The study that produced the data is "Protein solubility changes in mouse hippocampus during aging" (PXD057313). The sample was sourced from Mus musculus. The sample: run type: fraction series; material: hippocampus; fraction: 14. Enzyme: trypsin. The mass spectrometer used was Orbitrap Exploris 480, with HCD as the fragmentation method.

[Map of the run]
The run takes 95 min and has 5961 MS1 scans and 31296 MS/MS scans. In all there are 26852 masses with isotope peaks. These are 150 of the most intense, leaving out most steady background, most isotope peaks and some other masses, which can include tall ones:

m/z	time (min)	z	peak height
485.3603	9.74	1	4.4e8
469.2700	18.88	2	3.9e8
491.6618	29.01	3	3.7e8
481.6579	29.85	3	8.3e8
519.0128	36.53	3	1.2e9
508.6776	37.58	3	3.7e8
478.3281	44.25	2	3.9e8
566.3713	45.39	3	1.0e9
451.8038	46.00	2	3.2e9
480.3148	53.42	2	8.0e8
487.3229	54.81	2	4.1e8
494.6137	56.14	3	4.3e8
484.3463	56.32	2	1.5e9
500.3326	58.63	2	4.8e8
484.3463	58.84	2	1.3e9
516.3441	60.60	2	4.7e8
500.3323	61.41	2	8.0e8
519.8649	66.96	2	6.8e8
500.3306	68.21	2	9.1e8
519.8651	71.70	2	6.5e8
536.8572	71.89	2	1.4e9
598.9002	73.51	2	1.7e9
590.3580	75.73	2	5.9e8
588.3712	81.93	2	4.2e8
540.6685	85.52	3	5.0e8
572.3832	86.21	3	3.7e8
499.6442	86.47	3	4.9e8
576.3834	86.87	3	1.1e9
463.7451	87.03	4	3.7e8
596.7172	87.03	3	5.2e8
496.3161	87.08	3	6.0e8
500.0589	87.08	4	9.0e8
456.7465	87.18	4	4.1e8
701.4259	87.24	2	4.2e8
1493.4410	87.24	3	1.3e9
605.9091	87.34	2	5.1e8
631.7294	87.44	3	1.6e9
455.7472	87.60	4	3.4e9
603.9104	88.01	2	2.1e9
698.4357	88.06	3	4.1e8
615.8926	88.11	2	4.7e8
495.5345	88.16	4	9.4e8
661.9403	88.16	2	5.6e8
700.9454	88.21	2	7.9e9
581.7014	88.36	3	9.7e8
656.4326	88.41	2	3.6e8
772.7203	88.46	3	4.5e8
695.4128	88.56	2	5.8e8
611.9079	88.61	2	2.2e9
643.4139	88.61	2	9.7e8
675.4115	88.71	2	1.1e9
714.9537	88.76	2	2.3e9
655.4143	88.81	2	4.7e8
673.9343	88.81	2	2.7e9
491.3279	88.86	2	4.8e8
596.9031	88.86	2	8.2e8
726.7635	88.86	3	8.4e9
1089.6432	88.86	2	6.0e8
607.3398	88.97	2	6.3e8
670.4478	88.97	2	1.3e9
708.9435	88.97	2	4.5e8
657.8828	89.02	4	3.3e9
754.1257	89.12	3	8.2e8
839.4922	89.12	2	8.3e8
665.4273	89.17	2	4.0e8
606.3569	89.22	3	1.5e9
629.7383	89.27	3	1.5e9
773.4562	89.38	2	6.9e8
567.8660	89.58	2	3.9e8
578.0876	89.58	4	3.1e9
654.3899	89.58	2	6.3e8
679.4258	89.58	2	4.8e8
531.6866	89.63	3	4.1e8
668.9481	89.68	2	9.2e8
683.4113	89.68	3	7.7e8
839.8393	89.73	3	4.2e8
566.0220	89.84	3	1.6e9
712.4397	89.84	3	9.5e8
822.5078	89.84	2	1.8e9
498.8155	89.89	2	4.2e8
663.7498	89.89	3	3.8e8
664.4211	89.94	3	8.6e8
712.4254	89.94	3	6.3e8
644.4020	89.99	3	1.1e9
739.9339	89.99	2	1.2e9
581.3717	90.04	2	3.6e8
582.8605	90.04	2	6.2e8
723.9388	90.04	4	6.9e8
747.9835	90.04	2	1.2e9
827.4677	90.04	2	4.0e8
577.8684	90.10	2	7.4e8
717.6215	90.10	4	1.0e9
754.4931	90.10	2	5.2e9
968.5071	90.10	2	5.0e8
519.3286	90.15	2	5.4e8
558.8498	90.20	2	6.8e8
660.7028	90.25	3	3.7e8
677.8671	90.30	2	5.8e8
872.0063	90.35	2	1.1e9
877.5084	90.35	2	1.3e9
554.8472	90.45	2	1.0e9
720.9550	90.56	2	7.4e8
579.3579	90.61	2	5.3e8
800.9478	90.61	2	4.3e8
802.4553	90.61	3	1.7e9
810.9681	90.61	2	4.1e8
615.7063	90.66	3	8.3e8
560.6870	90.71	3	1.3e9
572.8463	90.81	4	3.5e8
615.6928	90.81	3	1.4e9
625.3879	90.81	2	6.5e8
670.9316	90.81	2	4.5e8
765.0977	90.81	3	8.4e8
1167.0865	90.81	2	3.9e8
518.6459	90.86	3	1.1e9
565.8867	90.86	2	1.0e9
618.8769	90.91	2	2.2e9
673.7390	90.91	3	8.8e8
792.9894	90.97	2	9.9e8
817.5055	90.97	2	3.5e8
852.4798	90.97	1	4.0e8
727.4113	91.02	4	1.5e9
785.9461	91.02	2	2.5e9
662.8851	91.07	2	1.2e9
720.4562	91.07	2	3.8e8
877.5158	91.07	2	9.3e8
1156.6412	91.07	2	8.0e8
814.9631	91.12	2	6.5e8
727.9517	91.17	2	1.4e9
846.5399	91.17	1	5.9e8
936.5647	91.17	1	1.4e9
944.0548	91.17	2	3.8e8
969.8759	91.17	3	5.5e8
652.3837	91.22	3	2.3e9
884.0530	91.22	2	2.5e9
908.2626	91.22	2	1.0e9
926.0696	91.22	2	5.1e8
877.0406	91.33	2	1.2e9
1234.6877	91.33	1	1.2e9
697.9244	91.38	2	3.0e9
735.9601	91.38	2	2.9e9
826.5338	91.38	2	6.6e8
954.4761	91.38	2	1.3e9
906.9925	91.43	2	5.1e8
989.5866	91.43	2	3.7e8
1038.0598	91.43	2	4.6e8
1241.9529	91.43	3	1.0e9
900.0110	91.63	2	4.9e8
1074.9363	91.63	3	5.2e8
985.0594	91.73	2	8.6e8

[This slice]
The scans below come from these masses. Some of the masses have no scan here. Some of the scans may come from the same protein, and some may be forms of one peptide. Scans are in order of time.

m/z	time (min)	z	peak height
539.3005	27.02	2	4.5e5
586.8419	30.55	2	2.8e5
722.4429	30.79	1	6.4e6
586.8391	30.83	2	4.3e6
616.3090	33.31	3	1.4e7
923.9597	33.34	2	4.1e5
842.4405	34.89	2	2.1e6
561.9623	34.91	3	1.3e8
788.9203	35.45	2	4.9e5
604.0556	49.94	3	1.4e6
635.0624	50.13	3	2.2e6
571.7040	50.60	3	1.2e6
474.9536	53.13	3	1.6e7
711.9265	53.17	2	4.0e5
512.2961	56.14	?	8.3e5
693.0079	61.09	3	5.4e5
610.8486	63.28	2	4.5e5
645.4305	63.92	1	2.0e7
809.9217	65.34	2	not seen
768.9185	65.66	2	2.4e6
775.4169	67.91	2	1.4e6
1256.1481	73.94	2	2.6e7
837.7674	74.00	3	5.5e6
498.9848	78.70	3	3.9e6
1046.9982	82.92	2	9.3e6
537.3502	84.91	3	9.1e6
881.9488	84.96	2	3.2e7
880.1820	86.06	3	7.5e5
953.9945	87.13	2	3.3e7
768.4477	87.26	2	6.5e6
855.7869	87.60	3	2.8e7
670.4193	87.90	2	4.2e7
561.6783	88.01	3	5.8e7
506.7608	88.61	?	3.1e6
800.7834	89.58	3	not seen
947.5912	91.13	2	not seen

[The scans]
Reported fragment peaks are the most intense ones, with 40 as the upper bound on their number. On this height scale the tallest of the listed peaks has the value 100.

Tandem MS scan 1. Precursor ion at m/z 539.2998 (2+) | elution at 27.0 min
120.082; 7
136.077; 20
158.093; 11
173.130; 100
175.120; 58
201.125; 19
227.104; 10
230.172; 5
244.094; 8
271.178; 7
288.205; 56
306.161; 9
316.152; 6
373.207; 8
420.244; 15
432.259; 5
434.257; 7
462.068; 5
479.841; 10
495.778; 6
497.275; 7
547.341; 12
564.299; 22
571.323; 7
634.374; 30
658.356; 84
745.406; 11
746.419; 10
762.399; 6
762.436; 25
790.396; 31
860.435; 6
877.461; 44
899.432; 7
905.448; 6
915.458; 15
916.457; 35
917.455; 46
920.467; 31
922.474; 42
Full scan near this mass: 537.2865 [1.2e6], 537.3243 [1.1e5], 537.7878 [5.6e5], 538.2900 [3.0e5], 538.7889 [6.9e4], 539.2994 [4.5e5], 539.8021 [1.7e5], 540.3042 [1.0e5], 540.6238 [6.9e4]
Best candidate: (tmtpro)-DSGPELR (confident)
Labelled peaks: 175.120 [y1+], 288.205 [y2+], 571.323 [y5+], 658.356 [y6+], 420.244 [b1+], 564.299 [b3+], 790.396 [b5+], 158.093 [y1-NH3+], 271.178 [y2-NH3+], 497.275 [y4-NH3+], 762.399 [a5+]

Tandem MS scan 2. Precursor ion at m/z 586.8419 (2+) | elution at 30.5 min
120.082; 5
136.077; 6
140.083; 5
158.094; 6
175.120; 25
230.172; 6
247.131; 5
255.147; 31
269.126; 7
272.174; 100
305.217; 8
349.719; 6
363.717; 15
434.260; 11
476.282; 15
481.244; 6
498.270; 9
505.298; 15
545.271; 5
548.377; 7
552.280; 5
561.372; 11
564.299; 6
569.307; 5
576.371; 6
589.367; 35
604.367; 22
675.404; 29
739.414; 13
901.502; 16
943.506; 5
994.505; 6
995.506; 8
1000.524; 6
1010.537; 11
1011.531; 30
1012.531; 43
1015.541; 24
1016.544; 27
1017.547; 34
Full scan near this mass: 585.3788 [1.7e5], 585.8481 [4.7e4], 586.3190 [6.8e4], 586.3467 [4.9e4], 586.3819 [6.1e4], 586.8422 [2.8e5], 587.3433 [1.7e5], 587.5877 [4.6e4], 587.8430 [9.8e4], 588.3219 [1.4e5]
Best candidate: (tmtpro)-EAVAPEPR (probable)
Labelled peaks: 175.120 [y1+], 272.174 [y2+], 498.270 [y4+], 569.307 [y5+], 739.414 [y7+], 434.260 [b1+], 505.298 [b2+], 604.367 [b3+], 675.404 [b4+], 901.502 [b6+], 158.094 [y1-NH3+], 255.147 [y2-NH3+], 481.244 [y4-NH3+], 552.280 [y5-NH3+], 576.371 [a3+], 305.217 [tag ion]

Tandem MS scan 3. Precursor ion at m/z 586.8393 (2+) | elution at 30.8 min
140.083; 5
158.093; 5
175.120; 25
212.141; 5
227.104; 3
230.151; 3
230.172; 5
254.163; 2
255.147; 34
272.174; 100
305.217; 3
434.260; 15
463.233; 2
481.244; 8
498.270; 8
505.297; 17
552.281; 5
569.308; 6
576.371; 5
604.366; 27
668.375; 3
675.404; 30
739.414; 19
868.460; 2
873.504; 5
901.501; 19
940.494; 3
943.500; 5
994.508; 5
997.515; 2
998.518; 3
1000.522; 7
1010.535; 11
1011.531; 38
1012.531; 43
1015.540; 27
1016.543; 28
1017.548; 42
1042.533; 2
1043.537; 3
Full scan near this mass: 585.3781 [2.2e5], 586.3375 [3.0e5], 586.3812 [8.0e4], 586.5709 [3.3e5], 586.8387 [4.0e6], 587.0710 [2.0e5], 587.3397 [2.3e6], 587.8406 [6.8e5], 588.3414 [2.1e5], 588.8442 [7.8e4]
The same precursor as scan 2 and at about the same time. Recurring here: scan 2's b3+, b4+, b6+, y1+, y2+, y4+, y5+ and y7+.
Best candidate: (tmtpro)-EAVAPEPR (confident)
Labelled peaks: 175.120 [y1+], 272.174 [y2+], 498.270 [y4+], 569.308 [y5+], 668.375 [y6+], 739.414 [y7+], 434.260 [b1+], 505.297 [b2+], 604.366 [b3+], 675.404 [b4+], 901.501 [b6+], 158.093 [y1-NH3+], 254.163 [y2-H2O+], 255.147 [y2-NH3+], 481.244 [y4-NH3+], 552.281 [y5-NH3+], 576.371 [a3+], 873.504 [a6+], 227.104 [int(PE)], 305.217 [tag ion]

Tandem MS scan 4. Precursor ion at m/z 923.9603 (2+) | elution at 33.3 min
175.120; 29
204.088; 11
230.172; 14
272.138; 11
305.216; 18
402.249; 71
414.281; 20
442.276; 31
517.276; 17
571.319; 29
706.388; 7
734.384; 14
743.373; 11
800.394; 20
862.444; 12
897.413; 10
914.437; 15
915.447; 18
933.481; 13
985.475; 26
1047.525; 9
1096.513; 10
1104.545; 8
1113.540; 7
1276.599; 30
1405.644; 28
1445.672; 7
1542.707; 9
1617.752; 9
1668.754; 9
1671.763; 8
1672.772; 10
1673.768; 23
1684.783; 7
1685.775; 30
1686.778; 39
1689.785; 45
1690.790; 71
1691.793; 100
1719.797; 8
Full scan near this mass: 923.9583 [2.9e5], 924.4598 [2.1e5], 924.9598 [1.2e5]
Best candidate: (tmtpro)-HEYQANGPEDLNR (confident)
Labelled peaks: 175.120 [y1+], 402.249 [y3+], 517.276 [y4+], 743.373 [y6+], 800.394 [y7+], 914.437 [y8+], 985.475 [y9+], 1113.540 [y10+], 1276.599 [y11+], 1405.644 [y12+], 442.276 [b1+], 571.319 [b2+], 734.384 [b3+], 862.444 [b4+], 933.481 [b5+], 1047.525 [b6+], 1104.545 [b7+], 1445.672 [b10+], 272.138 [y2-NH3+], 897.413 [y8-NH3+], 1096.513 [y10-NH3+], 414.281 [a1+], 706.388 [a3+], 915.447 [prec-NH3++], 305.216 [tag ion]

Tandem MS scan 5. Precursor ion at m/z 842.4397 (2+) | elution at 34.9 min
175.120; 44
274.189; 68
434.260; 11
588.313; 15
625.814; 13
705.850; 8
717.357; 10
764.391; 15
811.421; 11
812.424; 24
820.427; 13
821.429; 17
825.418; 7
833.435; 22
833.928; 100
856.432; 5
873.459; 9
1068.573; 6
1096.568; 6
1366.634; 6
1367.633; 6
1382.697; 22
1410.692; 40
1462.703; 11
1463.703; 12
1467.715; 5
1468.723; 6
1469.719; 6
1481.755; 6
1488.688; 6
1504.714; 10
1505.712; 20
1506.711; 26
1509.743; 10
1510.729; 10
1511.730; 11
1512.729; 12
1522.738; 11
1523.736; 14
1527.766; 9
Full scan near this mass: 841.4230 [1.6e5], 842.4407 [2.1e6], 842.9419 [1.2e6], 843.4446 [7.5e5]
Best candidate: (tmtpro)-EFTEREQGEVR (confident)
Labelled peaks: 175.120 [y1+], 274.189 [y2+], 588.313 [y5+], 717.357 [y6+], 873.459 [y7+], 625.814 [y10++], 434.260 [b1+], 811.421 [b4+], 1096.568 [b6+], 1410.692 [b9+], 705.850 [b9++], 856.432 [y7-NH3+], 1068.573 [a6+], 1382.697 [a9+], 833.435 [prec-H2O++], 833.928 [prec-NH3++]

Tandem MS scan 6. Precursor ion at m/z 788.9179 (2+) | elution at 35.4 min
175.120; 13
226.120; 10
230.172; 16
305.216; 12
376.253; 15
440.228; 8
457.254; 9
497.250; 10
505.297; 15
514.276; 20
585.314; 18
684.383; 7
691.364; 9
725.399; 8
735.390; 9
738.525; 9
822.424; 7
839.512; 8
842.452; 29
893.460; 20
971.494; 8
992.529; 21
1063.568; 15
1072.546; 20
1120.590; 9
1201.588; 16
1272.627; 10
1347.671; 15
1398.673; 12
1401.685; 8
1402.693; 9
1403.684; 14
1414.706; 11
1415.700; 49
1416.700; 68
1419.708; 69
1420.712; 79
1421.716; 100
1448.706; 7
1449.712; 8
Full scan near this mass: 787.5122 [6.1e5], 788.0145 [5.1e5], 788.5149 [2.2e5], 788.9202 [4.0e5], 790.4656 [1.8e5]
Best candidate: (tmtpro)-AETESAVAGPQGR (probable)
Labelled peaks: 175.120 [y1+], 457.254 [y4+], 514.276 [y5+], 585.314 [y6+], 684.383 [y7+], 842.452 [y9+], 971.494 [y10+], 1072.546 [y11+], 1201.588 [y12+], 376.253 [b1+], 505.297 [b2+], 735.390 [b4+], 822.424 [b5+], 893.460 [b6+], 992.529 [b7+], 1063.568 [b8+], 1120.590 [b9+], 440.228 [y4-NH3+], 497.250 [y5-NH3+], 226.120 [int(AGP)], 305.216 [tag ion]

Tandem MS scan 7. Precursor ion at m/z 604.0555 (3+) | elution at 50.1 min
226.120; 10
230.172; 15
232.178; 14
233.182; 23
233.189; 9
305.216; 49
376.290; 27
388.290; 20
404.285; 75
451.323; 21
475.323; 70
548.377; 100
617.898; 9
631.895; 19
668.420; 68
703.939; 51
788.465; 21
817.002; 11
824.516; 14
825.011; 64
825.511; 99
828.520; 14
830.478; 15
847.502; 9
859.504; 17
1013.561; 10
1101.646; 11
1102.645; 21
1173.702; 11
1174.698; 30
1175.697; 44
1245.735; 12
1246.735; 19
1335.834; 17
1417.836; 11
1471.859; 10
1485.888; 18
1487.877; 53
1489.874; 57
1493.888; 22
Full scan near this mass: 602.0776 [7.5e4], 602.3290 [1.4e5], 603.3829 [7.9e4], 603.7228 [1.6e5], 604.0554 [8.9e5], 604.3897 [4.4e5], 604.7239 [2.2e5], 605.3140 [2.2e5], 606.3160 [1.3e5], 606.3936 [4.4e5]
Best candidate: (tmtpro)-VAPGSNK(tmtpro)PK(tmtpro) (confident)
Labelled peaks: 451.323 [y1+], 548.377 [y2+], 1335.834 [y7+], 668.420 [y7++], 703.939 [y8++], 404.285 [b1+], 475.323 [b2+], 830.478 [b6+], 631.895 [b7++], 376.290 [a1+], 226.120 [int(APG)], 788.465 [int(PGSNK(tmtpro))], 305.216 [tag ion]

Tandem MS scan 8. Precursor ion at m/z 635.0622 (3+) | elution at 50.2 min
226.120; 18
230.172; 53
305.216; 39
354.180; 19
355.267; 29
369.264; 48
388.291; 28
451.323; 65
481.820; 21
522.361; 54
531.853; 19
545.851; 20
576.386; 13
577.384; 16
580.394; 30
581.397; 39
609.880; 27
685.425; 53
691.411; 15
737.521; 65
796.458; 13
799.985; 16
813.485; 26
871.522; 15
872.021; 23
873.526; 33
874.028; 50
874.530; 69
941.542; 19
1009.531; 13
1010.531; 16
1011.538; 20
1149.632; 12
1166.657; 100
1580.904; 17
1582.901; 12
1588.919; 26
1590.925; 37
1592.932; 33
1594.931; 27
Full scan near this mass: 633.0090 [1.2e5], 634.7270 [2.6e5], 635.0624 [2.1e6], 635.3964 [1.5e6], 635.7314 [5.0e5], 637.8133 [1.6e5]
Best candidate: (tmtpro)-K(tmtpro)PQQQYAK(tmtpro) (confident)
Labelled peaks: 451.323 [y1+], 522.361 [y2+], 685.425 [y3+], 813.485 [y4+], 941.542 [y5+], 1166.657 [y7+], 737.521 [b1+], 369.264 [b1++], 481.820 [b3++], 545.851 [b4++], 609.880 [b5++], 691.411 [b6++], 796.458 [y4-NH3+], 1149.632 [y7-NH3+], 226.120 [int(PQ)], 354.180 [int(PQQ)], 305.216 [tag ion]

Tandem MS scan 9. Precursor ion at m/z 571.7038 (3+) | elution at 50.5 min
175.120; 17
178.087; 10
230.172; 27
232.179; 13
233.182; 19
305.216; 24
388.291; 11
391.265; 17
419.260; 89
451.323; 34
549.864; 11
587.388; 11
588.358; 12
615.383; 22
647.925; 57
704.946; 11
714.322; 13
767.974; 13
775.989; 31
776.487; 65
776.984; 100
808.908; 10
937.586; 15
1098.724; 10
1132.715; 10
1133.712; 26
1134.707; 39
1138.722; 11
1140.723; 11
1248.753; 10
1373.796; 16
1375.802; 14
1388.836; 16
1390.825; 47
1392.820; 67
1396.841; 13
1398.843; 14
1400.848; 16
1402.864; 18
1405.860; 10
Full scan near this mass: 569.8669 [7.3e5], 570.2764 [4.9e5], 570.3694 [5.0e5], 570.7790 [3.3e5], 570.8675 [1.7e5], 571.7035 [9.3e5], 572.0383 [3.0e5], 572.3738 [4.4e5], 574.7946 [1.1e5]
Best candidate: (tmtpro)-NPVTNK(tmtpro)K(tmtpro) (likely)
Labelled peaks: 451.323 [y1+], 1098.724 [y4+], 549.864 [y4++], 647.925 [y6++], 419.260 [b1+], 615.383 [b3+], 391.265 [a1+], 587.388 [a3+], 305.216 [tag ion]

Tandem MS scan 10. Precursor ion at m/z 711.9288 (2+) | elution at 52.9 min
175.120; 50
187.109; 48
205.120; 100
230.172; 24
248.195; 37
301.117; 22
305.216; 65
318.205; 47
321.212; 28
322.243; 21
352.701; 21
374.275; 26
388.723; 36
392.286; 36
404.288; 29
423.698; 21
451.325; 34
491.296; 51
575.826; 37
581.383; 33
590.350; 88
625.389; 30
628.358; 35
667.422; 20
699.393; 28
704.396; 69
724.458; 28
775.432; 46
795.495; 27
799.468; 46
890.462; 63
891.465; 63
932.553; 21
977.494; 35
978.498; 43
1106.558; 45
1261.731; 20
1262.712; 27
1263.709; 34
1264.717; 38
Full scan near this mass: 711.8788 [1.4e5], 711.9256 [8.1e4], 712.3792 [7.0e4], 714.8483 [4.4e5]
Best candidate: (tmtpro)-WHAVSSK(tmtpro) (confident)
Labelled peaks: 451.325 [y1+], 625.389 [y3+], 724.458 [y4+], 795.495 [y5+], 932.553 [y6+], 491.296 [b1+], 628.358 [b2+], 699.393 [b3+], 305.216 [tag ion]

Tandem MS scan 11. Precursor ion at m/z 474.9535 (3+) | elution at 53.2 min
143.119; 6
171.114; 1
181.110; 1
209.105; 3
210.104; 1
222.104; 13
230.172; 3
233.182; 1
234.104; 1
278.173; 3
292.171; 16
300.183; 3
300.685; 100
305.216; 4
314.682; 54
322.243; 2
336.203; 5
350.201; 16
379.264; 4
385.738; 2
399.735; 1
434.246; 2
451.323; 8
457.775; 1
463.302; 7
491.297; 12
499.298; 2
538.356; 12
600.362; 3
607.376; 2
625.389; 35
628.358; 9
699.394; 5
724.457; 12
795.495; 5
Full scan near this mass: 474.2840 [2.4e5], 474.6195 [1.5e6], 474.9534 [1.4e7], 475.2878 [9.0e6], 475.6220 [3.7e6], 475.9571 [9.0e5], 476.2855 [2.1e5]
The same neutral mass as scan 10, at another charge and at about the same time. Shared peaks include that scan's b1+, b2+, b3+, y1+, y3+, y4+ and y5+.
Best candidate: (tmtpro)-WHAVSSK(tmtpro) (confident)
Labelled peaks: 451.323 [y1+], 538.356 [y2+], 625.389 [y3+], 724.457 [y4+], 795.495 [y5+], 491.297 [b1+], 628.358 [b2+], 314.682 [b2++], 699.394 [b3+], 350.201 [b3++], 399.735 [b4++], 607.376 [y3-H2O+], 457.775 [y6-H2O++], 434.246 [b5-H2O++], 463.302 [a1+], 600.362 [a2+], 143.119 [int(AV-CO)], 171.114 [int(AV)], 181.110 [int(HA-CO)], 209.105 [int(HA)], 305.216 [tag ion]

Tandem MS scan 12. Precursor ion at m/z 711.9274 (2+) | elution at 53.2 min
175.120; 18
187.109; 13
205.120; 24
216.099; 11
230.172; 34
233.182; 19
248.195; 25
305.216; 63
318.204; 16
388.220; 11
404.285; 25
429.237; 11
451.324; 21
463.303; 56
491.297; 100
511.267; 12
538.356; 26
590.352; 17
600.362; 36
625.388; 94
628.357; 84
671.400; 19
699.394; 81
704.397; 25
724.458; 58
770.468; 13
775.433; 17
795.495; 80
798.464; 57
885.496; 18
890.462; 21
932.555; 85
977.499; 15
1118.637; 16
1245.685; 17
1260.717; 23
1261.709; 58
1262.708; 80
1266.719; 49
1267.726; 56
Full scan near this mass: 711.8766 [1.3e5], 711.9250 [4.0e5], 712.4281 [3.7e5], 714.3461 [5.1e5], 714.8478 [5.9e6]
The same neutral mass as scan 11, in a different charge state and at about the same time. Shared peaks include that scan's b1+, b2+, b3+, y1+, y2+, y3+, y4+ and y5+.
Best candidate: (tmtpro)-WHAVSSK(tmtpro) (confident)
Labelled peaks: 451.324 [y1+], 538.356 [y2+], 625.388 [y3+], 724.458 [y4+], 795.495 [y5+], 932.555 [y6+], 491.297 [b1+], 628.357 [b2+], 699.394 [b3+], 798.464 [b4+], 885.496 [b5+], 463.303 [a1+], 600.362 [a2+], 671.400 [a3+], 770.468 [a4+], 187.109 [int(VS)], 305.216 [tag ion]

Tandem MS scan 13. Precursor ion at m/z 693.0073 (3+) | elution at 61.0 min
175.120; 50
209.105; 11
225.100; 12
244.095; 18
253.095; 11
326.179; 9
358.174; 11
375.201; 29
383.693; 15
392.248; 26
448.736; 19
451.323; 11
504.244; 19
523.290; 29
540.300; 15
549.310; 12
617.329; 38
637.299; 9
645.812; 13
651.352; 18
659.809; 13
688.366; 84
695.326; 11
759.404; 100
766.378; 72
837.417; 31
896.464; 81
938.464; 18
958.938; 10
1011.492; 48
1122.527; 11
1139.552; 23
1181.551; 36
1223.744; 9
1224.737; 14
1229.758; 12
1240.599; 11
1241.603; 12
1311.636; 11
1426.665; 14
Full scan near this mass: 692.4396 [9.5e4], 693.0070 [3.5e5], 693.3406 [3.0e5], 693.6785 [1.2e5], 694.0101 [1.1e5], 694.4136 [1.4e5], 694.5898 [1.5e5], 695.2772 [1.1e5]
Best candidate: (tmtpro)-SMQDATQDHAALEAER (confident)
Labelled peaks: 175.120 [y1+], 375.201 [y3+], 504.244 [y4+], 617.329 [y5+], 688.366 [y6+], 759.404 [y7+], 896.464 [y8+], 448.736 [y8++], 1011.492 [y9+], 1139.552 [y10+], 1240.599 [y11+], 1311.636 [y12+], 1426.665 [y13+], 392.248 [b1+], 523.290 [b2+], 651.352 [b3+], 766.378 [b4+], 837.417 [b5+], 938.464 [b6+], 1181.551 [b8+], 659.809 [b9++], 695.326 [b10++], 358.174 [y3-NH3+], 1122.527 [y10-NH3+], 209.105 [int(HA)], 225.100 [int(DH-CO)], 244.095 [int(QD)], 253.095 [int(DH)], 1241.603 [y11+ iso1]

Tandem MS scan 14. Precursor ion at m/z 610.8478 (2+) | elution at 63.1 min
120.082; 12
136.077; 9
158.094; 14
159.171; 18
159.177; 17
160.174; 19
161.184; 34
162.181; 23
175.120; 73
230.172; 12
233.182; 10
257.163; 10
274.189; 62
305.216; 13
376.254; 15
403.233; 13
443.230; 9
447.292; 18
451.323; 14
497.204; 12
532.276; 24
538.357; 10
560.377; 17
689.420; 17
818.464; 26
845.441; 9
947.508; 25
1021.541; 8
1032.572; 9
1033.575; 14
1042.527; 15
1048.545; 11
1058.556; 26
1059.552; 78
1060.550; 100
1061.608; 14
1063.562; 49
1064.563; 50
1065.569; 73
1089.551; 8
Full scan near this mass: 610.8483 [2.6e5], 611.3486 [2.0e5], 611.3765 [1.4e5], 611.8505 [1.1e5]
Best candidate: (tmtpro)-AALEEEVR (confident)
Labelled peaks: 175.120 [y1+], 274.189 [y2+], 403.233 [y3+], 532.276 [y4+], 845.441 [y7+], 376.254 [b1+], 447.292 [b2+], 560.377 [b3+], 689.420 [b4+], 818.464 [b5+], 947.508 [b6+], 158.094 [y1-NH3+], 257.163 [y2-NH3+], 305.216 [tag ion]

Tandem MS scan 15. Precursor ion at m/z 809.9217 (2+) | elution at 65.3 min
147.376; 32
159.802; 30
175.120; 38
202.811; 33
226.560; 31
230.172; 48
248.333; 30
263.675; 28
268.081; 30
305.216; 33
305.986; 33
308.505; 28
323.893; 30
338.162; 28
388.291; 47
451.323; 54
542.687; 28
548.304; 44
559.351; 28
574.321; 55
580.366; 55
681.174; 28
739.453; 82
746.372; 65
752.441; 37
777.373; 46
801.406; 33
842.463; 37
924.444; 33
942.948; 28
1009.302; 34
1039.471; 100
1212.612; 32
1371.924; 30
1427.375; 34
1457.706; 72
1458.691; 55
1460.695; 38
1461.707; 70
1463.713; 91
Best candidate: (tmtpro)-NENDFDEK(tmtpro) (confident)
Labelled peaks: 451.323 [y1+], 580.366 [y2+], 842.463 [y4+], 548.304 [b2+], 777.373 [b4+], 924.444 [b5+], 1039.471 [b6+], 801.406 [prec-NH3++], 305.216 [tag ion]

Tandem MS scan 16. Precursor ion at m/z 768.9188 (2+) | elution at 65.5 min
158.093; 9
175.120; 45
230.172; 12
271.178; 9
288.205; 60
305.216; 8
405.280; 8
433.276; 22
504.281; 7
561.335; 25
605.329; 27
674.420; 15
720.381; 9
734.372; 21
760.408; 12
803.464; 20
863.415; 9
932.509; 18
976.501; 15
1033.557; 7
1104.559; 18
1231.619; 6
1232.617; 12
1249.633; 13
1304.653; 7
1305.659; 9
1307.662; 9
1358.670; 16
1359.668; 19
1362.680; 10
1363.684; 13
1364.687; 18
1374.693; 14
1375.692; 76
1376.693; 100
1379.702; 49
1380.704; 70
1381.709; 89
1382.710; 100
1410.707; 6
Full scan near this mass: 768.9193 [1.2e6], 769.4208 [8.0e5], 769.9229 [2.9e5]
Best candidate: (tmtpro)-QQLEETSEIR (confident)
Labelled peaks: 175.120 [y1+], 288.205 [y2+], 504.281 [y4+], 605.329 [y5+], 734.372 [y6+], 863.415 [y7+], 976.501 [y8+], 1104.559 [y9+], 433.276 [b1+], 561.335 [b2+], 674.420 [b3+], 803.464 [b4+], 932.509 [b5+], 1033.557 [b6+], 1249.633 [b8+], 158.093 [y1-NH3+], 271.178 [y2-NH3+], 1231.619 [b8-H2O+], 405.280 [a1+], 760.408 [prec-NH3++], 305.216 [tag ion]

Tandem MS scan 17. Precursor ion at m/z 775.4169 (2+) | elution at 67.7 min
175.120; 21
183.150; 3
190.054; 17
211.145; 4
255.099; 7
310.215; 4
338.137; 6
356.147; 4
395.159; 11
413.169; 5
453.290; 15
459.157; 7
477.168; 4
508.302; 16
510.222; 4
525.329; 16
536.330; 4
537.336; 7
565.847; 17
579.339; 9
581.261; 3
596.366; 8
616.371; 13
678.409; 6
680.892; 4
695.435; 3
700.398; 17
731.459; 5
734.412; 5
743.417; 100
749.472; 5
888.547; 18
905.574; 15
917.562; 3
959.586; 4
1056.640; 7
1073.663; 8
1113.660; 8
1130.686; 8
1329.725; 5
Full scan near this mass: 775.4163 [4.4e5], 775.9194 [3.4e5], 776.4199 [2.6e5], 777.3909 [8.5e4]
Best candidate: (ac)-M(ox)ETGPAPLVAPPRR (confident)
Labelled peaks: 175.120 [y1+], 525.329 [y4+], 596.366 [y5+], 695.435 [y6+], 905.574 [y8+], 453.290 [y8++], 1073.663 [y10+], 537.336 [y10++], 1130.686 [y11+], 565.847 [y11++], 616.371 [y12++], 680.892 [y13++], 190.054 [b1+], 477.168 [b4+], 508.302 [y4-NH3+], 579.339 [y5-NH3+], 678.409 [y6-NH3+], 888.547 [y8-NH3+], 959.586 [y9-NH3+], 1056.640 [y10-NH3+], 1113.660 [y11-NH3+], 255.099 [b2-CH4SO+], 356.147 [b3-CH4SO+], 413.169 [b4-CH4SO+], 459.157 [b4-H2O+], 510.222 [b5-CH4SO+], 581.261 [b6-CH4SO+], 743.417 [prec-CH4SO++], 183.150 [int(PL-CO)], 211.145 [int(PL)], 310.215 [int(PLV)]

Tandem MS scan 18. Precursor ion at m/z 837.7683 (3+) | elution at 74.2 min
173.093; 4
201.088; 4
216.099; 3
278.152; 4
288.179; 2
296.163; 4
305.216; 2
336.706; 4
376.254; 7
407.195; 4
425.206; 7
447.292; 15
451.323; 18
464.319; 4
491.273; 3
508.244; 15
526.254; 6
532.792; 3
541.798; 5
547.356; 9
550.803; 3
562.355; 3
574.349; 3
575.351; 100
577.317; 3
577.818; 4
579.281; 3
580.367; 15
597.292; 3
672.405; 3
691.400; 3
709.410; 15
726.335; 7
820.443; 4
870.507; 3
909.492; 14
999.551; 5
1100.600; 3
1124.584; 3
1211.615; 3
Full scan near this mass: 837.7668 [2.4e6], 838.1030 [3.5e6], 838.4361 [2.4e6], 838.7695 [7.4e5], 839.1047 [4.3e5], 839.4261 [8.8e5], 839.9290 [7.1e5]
Best candidate: (tmtpro)-AAQPPTETAESSQAEEEK(tmtpro) (confident)
Labelled peaks: 451.323 [y1+], 580.367 [y2+], 709.410 [y3+], 909.492 [y5+], 1124.584 [y7+], 1211.615 [y8+], 376.254 [b1+], 447.292 [b2+], 575.351 [b3+], 672.405 [b4+], 870.507 [b6+], 999.551 [b7+], 1100.600 [b8+], 562.355 [y2-H2O+], 691.400 [y3-H2O+], 820.443 [y4-H2O+], 547.356 [a3+], 173.093 [int(TA)], 201.088 [int(AE)], 216.099 [int(SQ)], 278.152 [int(PPT-H2O)], 296.163 [int(PPT)], 425.206 [int(PPTE)], 526.254 [int(PPTET)], 597.292 [int(PPTETA)], 305.216 [tag ion]

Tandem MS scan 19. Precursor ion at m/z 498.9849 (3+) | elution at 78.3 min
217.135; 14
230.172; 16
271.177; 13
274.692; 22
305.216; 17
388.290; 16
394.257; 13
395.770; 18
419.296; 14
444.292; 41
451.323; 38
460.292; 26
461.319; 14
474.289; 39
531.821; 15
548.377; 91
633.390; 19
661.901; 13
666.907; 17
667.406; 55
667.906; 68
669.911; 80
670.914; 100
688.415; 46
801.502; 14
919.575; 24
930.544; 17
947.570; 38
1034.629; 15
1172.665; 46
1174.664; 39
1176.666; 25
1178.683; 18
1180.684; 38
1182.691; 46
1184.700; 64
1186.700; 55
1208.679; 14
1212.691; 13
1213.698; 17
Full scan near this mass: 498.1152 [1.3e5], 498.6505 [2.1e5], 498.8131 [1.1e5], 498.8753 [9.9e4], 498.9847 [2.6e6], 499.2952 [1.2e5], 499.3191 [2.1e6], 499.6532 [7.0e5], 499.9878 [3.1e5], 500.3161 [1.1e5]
Best candidate: (tmtpro)-RPFLEPK(tmtpro) (probable)
Labelled peaks: 451.323 [y1+], 548.377 [y2+], 274.692 [y2++], 1034.629 [y6+], 461.319 [b1+], 947.570 [b5+], 474.289 [b5++], 271.177 [b2-NH3++], 688.415 [b3-NH3+], 801.502 [b4-NH3+], 930.544 [b5-NH3+], 919.575 [a5+], 305.216 [tag ion]

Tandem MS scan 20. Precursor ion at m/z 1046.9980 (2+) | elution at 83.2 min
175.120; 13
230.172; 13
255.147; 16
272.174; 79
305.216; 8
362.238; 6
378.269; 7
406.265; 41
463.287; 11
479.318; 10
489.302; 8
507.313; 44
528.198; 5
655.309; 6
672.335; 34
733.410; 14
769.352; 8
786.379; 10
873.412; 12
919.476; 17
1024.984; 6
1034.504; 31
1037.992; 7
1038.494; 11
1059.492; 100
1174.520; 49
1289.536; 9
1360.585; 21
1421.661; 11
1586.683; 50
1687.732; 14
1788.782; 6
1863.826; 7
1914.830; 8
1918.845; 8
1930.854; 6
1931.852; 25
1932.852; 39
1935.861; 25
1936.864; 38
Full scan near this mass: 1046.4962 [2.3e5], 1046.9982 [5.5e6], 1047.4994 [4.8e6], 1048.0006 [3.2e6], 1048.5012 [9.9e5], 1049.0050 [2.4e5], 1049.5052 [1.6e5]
Best candidate: (tmtpro)-TTPEADDWSNPSSEPR (confident)
Labelled peaks: 175.120 [y1+], 272.174 [y2+], 672.335 [y6+], 786.379 [y7+], 873.412 [y8+], 1059.492 [y9+], 1174.520 [y10+], 1289.536 [y11+], 1360.585 [y12+], 1586.683 [y14+], 1687.732 [y15+], 406.265 [b1+], 507.313 [b2+], 733.410 [b4+], 919.476 [b6+], 1034.504 [b7+], 1421.661 [b10+], 255.147 [y2-NH3+], 655.309 [y6-NH3+], 769.352 [y7-NH3+], 489.302 [b2-H2O+], 378.269 [a1+], 479.318 [a2+], 1037.992 [prec-H2O++], 1038.494 [prec-NH3++], 528.198 [int(PEADD)], 305.216 [tag ion]

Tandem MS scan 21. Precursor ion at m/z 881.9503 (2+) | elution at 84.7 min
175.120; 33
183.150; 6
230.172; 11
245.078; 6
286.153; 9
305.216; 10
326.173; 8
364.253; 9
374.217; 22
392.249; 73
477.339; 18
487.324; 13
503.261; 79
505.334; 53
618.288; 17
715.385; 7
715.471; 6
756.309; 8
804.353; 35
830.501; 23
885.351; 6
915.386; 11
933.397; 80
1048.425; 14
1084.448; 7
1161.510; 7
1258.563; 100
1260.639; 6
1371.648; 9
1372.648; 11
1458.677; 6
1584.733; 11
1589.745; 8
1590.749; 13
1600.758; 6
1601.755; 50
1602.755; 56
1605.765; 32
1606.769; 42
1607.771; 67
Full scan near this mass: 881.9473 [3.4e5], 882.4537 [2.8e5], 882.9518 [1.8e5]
Best candidate: (tmtpro)-SIPLDEGEDEAQR (confident)
Labelled peaks: 175.120 [y1+], 374.217 [y3+], 503.261 [y4+], 618.288 [y5+], 804.353 [y7+], 933.397 [y8+], 1048.425 [y9+], 1161.510 [y10+], 1258.563 [y11+], 1371.648 [y12+], 392.249 [b1+], 505.334 [b2+], 715.471 [b4+], 830.501 [b5+], 1260.639 [b9+], 286.153 [y2-NH3+], 915.386 [y8-H2O+], 487.324 [b2-H2O+], 364.253 [a1+], 477.339 [a2+], 245.078 [int(DE)], 326.173 [int(PLD)], 305.216 [tag ion], 1372.648 [y12+ iso1]

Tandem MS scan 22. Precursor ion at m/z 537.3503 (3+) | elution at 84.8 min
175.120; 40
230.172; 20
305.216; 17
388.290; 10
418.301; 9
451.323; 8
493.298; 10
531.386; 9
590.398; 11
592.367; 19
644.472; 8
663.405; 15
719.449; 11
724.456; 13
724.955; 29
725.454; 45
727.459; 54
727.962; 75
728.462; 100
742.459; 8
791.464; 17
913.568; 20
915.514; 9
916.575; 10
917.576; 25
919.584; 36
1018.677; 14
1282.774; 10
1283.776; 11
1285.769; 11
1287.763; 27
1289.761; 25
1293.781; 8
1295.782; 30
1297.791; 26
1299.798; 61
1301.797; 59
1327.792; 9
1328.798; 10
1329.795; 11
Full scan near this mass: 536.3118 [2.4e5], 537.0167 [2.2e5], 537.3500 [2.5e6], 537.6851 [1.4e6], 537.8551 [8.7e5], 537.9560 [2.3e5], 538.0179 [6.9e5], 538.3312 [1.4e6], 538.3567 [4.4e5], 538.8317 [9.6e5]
Best candidate: (tmtpro)-STVAQLVK(tmtpro)R (probable)
Labelled peaks: 175.120 [y1+], 1018.677 [y6+], 493.298 [b2+], 592.367 [b3+], 663.405 [b4+], 791.464 [b5+], 590.398 [y2-NH3+], 305.216 [tag ion]

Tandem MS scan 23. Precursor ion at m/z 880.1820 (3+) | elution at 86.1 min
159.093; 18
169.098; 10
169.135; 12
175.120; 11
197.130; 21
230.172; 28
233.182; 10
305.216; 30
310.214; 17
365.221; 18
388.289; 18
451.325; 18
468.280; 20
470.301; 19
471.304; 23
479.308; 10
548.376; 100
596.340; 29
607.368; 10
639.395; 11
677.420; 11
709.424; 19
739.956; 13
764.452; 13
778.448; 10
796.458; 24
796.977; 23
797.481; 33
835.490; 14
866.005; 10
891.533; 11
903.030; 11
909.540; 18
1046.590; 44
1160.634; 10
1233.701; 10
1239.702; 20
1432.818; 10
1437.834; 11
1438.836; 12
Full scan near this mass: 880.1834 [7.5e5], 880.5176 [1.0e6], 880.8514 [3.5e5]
Best candidate: (tmtpro)-YQLSIHK(tmtpro)NPNASEPK(tmtpro) (confident)
Labelled peaks: 451.325 [y1+], 548.376 [y2+], 677.420 [y3+], 764.452 [y4+], 835.490 [y5+], 1160.634 [y8+], 468.280 [b1+], 596.340 [b2+], 709.424 [b3+], 796.458 [b4+], 909.540 [b5+], 739.956 [b7++], 796.977 [b8++], 778.448 [b4-H2O+], 891.533 [b5-H2O+], 305.216 [tag ion], 797.481 [b8++ iso1]

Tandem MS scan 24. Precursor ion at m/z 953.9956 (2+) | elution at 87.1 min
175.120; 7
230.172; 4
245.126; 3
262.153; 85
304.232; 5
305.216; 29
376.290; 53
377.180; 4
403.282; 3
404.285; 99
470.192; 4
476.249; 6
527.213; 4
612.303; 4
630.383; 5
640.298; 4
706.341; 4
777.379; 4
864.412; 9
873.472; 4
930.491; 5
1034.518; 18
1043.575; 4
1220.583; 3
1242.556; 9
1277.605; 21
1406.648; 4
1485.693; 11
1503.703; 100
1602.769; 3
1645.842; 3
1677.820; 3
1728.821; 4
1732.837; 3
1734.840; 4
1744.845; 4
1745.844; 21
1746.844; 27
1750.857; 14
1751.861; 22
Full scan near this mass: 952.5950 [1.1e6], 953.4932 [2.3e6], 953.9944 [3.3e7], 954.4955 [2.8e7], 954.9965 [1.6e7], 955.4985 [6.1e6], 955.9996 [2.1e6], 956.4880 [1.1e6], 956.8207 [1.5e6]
Best candidate: (tmtpro)-VPEGGEGISATEVDSR (confident)
Labelled peaks: 175.120 [y1+], 262.153 [y2+], 377.180 [y3+], 476.249 [y4+], 706.341 [y6+], 777.379 [y7+], 864.412 [y8+], 1034.518 [y10+], 1220.583 [y12+], 1277.605 [y13+], 1406.648 [y14+], 1503.703 [y15+], 404.285 [b1+], 630.383 [b3+], 873.472 [b6+], 930.491 [b7+], 1043.575 [b8+], 1645.842 [b14+], 245.126 [y2-NH3+], 1485.693 [y15-H2O+], 376.290 [a1+], 470.192 [int(PEGGE)], 527.213 [int(PEGGEG)], 305.216 [tag ion]

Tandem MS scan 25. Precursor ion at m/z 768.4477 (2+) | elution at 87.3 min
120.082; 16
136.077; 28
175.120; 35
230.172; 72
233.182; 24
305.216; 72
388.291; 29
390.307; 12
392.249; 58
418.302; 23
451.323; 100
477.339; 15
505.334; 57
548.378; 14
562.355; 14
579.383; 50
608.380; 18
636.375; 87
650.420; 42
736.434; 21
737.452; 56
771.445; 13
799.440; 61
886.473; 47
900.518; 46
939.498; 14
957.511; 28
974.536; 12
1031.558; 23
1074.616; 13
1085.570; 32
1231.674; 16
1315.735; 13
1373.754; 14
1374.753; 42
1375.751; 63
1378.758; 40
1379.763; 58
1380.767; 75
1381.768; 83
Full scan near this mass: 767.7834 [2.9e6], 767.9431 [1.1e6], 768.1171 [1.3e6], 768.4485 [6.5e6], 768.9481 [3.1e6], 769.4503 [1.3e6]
Best candidate: (tmtpro)-SLMYSAQK(tmtpro) (confident)
Labelled peaks: 451.323 [y1+], 579.383 [y2+], 650.420 [y3+], 737.452 [y4+], 900.518 [y5+], 1031.558 [y6+], 392.249 [b1+], 505.334 [b2+], 636.375 [b3+], 799.440 [b4+], 886.473 [b5+], 957.511 [b6+], 1085.570 [b7+], 562.355 [y2-NH3+], 939.498 [b6-H2O+], 477.339 [a2+], 608.380 [a3+], 771.445 [a4+], 136.077 [imm. Y], 305.216 [tag ion]

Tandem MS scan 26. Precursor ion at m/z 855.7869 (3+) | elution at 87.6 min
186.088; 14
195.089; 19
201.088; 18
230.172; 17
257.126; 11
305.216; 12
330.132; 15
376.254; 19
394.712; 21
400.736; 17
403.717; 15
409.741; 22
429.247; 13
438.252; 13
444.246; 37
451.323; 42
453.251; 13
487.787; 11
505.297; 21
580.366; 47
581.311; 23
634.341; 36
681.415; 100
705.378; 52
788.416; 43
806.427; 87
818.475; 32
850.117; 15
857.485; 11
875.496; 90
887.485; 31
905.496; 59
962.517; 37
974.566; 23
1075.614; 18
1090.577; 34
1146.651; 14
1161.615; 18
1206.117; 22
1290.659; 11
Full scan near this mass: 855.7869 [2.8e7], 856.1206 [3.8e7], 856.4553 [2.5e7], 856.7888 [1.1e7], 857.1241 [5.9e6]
Best candidate: (tmtpro)-AEEATVGQAEEATVGHTEK(tmtpro) (confident)
Labelled peaks: 451.323 [y1+], 580.366 [y2+], 681.415 [y3+], 818.475 [y4+], 409.741 [y4++], 875.496 [y5+], 438.252 [y5++], 974.566 [y6+], 487.787 [y6++], 1075.614 [y7+], 1146.651 [y8+], 376.254 [b1+], 505.297 [b2+], 634.341 [b3+], 705.378 [b4+], 806.427 [b5+], 905.496 [b6+], 962.517 [b7+], 1090.577 [b8+], 1161.615 [b9+], 1290.659 [b10+], 400.736 [y4-H2O++], 857.485 [y5-H2O+], 429.247 [y5-H2O++], 788.416 [b5-H2O+], 887.485 [b6-H2O+], 850.117 [prec-NH3+++], 186.088 [int(GQ)], 195.089 [int(GH)], 201.088 [int(EA)], 257.126 [int(GQA)], 330.132 [int(EEA)], 305.216 [tag ion]

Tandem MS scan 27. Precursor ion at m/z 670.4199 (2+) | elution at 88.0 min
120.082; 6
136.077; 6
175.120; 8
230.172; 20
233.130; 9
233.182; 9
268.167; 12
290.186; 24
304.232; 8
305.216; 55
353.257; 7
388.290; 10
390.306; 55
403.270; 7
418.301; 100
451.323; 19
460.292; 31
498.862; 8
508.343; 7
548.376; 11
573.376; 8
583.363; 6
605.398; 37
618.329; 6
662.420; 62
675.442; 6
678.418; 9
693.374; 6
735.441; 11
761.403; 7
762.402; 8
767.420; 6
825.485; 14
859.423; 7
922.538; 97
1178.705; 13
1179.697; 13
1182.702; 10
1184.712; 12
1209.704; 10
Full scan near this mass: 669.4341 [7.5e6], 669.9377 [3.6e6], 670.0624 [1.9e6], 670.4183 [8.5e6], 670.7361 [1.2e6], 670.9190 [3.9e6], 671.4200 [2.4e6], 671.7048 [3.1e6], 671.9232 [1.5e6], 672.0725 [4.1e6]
Best candidate: (tmtpro)-LPYGPGK(tmtpro) (confident)
Labelled peaks: 451.323 [y1+], 508.343 [y2+], 605.398 [y3+], 662.420 [y4+], 825.485 [y5+], 922.538 [y6+], 418.301 [b1+], 678.418 [b3+], 735.441 [b4+], 390.306 [a1+], 136.077 [imm. Y], 305.216 [tag ion]

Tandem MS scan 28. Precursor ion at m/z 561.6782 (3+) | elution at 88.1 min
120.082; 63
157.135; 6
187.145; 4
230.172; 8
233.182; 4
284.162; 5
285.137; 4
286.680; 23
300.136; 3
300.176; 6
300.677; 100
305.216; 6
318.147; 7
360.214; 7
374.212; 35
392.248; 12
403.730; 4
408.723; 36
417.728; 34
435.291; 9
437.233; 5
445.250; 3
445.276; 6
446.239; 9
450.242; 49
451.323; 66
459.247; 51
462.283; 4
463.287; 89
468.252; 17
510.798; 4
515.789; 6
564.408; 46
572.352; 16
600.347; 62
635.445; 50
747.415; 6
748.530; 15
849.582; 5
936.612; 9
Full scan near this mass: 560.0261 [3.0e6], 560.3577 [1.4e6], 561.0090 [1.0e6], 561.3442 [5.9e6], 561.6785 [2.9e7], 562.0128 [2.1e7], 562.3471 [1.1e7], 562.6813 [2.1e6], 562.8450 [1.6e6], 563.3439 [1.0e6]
Best candidate: (tmtpro)-SAHFSTLAIK(tmtpro) (confident)
Labelled peaks: 451.323 [y1+], 564.408 [y2+], 635.445 [y3+], 748.530 [y4+], 849.582 [y5+], 936.612 [y6+], 392.248 [b1+], 463.287 [b2+], 600.347 [b3+], 300.677 [b3++], 747.415 [b4+], 374.212 [b4++], 417.728 [b5++], 468.252 [b6++], 445.276 [b2-H2O+], 408.723 [b5-H2O++], 459.247 [b6-H2O++], 515.789 [b7-H2O++], 435.291 [a2+], 572.352 [a3+], 285.137 [int(HF)], 120.082 [imm. F], 305.216 [tag ion]

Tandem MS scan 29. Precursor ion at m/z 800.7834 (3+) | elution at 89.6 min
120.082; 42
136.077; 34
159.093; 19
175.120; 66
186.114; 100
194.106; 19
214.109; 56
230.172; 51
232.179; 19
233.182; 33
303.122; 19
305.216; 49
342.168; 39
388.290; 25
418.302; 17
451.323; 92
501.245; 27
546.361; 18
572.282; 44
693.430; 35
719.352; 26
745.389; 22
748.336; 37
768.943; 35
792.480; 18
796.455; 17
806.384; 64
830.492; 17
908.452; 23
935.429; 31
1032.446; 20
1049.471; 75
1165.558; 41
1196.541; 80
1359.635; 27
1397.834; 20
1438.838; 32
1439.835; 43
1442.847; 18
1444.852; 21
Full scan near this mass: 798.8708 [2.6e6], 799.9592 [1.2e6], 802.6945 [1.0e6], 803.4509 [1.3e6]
Best candidate: (tmtpro)-AVAFHPSGSLYAVGSNSK(tmtpro) (probable)
Labelled peaks: 451.323 [y1+], 796.455 [y5+], 546.361 [b3+], 693.430 [b4+], 830.492 [b5+], 120.082 [imm. F], 136.077 [imm. Y], 305.216 [tag ion]

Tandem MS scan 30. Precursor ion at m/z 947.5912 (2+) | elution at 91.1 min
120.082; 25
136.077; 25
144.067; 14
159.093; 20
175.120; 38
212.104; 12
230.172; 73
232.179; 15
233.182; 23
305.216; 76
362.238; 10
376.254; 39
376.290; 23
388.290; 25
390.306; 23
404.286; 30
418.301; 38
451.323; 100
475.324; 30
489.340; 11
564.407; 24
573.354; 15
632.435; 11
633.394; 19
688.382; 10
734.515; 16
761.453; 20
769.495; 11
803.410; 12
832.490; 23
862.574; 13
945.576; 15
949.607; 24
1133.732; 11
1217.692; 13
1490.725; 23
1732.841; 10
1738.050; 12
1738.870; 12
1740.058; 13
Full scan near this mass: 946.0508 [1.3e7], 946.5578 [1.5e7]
Best candidate: (tmtpro)-AVGTQALSGAGLLK(tmtpro) (confident)
Labelled peaks: 451.323 [y1+], 564.407 [y2+], 734.515 [y4+], 862.574 [y6+], 949.607 [y7+], 1133.732 [y9+], 376.254 [b1+], 475.324 [b2+], 633.394 [b4+], 761.453 [b5+], 832.490 [b6+], 945.576 [b7+], 1217.692 [b11+], 305.216 [tag ion]

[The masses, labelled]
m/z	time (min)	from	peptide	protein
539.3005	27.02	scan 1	(tmtpro)-DSGPELR	Sipa1 (or a close relative)
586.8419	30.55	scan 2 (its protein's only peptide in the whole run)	(tmtpro)-EAVAPEPR	Ica1 (rests on one peptide)
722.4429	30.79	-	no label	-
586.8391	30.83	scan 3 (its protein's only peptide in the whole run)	(tmtpro)-EAVAPEPR	Ica1 (rests on one peptide)
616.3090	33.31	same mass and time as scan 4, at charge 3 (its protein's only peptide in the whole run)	(tmtpro)-HEYQANGPEDLNR	Dstn (rests on one peptide)
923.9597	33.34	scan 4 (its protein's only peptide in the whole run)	(tmtpro)-HEYQANGPEDLNR	Dstn (rests on one peptide)
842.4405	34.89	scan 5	(tmtpro)-EFTEREQGEVR	Uchl1
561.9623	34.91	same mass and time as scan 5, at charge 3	(tmtpro)-EFTEREQGEVR	Uchl1
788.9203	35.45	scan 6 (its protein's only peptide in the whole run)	(tmtpro)-AETESAVAGPQGR	Shpk (rests on one peptide)
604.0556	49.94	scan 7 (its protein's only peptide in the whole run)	(tmtpro)-VAPGSNK(tmtpro)PK(tmtpro)	Scaf1 (rests on one peptide)
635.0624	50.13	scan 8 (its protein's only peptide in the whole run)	(tmtpro)-K(tmtpro)PQQQYAK(tmtpro)	Tmx1 (rests on one peptide)
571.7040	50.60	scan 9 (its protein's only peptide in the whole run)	(tmtpro)-NPVTNK(tmtpro)K(tmtpro) (uncertain)	Snrpa1, if the peptide is right (rests on one peptide)
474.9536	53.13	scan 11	(tmtpro)-WHAVSSK(tmtpro)	Macf1
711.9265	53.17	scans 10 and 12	(tmtpro)-WHAVSSK(tmtpro)	Macf1
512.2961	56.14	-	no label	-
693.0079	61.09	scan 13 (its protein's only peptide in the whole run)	(tmtpro)-SMQDATQDHAALEAER	Cgn (rests on one peptide)
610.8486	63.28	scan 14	(tmtpro)-AALEEEVR	Sipa1
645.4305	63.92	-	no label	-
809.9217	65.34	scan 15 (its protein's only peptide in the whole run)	(tmtpro)-NENDFDEK(tmtpro)	Mier1 (rests on one peptide)
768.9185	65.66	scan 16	(tmtpro)-QQLEETSEIR	Macf1
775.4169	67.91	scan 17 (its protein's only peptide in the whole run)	(ac)-M(ox)ETGPAPLVAPPRR	Tbc1d10b (rests on one peptide)
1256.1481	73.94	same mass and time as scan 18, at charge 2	(tmtpro)-AAQPPTETAESSQAEEEK(tmtpro)	Gap43
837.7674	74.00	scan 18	(tmtpro)-AAQPPTETAESSQAEEEK(tmtpro)	Gap43
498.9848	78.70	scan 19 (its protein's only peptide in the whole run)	(tmtpro)-RPFLEPK(tmtpro)	Gtf2i (rests on one peptide)
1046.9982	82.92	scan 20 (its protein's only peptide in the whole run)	(tmtpro)-TTPEADDWSNPSSEPR	Pdk3 (rests on one peptide)
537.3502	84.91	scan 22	(tmtpro)-STVAQLVK(tmtpro)R	Atp5f1a
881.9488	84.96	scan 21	(tmtpro)-SIPLDEGEDEAQR	Dync1h1
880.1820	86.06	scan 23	(tmtpro)-YQLSIHK(tmtpro)NPNASEPK(tmtpro)	Atp1a1
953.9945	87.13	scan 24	(tmtpro)-VPEGGEGISATEVDSR	Macf1
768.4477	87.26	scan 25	(tmtpro)-SLMYSAQK(tmtpro)	Plcg1
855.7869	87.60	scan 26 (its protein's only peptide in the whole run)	(tmtpro)-AEEATVGQAEEATVGHTEK(tmtpro)	Akap5 (rests on one peptide)
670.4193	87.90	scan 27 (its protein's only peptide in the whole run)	(tmtpro)-LPYGPGK(tmtpro)	Scg2 (rests on one peptide)
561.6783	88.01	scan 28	(tmtpro)-SAHFSTLAIK(tmtpro)	Ogt
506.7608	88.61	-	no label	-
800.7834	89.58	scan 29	(tmtpro)-AVAFHPSGSLYAVGSNSK(tmtpro)	Wdr47
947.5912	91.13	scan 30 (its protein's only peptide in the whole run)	(tmtpro)-AVGTQALSGAGLLK(tmtpro)	Snx1 (rests on one peptide)

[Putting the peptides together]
- Scans 1 and 14: 2 peptides of Signal-induced proliferation-associated protein 1 (Sipa1, P46062). These scans cover residues 888-894 and 995-1002 of its 1037 residues. 1 of the peptides could also come from a close relative.
- Scans 10, 11, 12, 16 and 24: 3 peptides of Microtubule-actin cross-linking factor 1, isoforms 1/2/3/4 (Macf1, Q9QXZ0). These scans cover residues 300-315, 4685-4694 and 6379-6385 of its 7354 residues.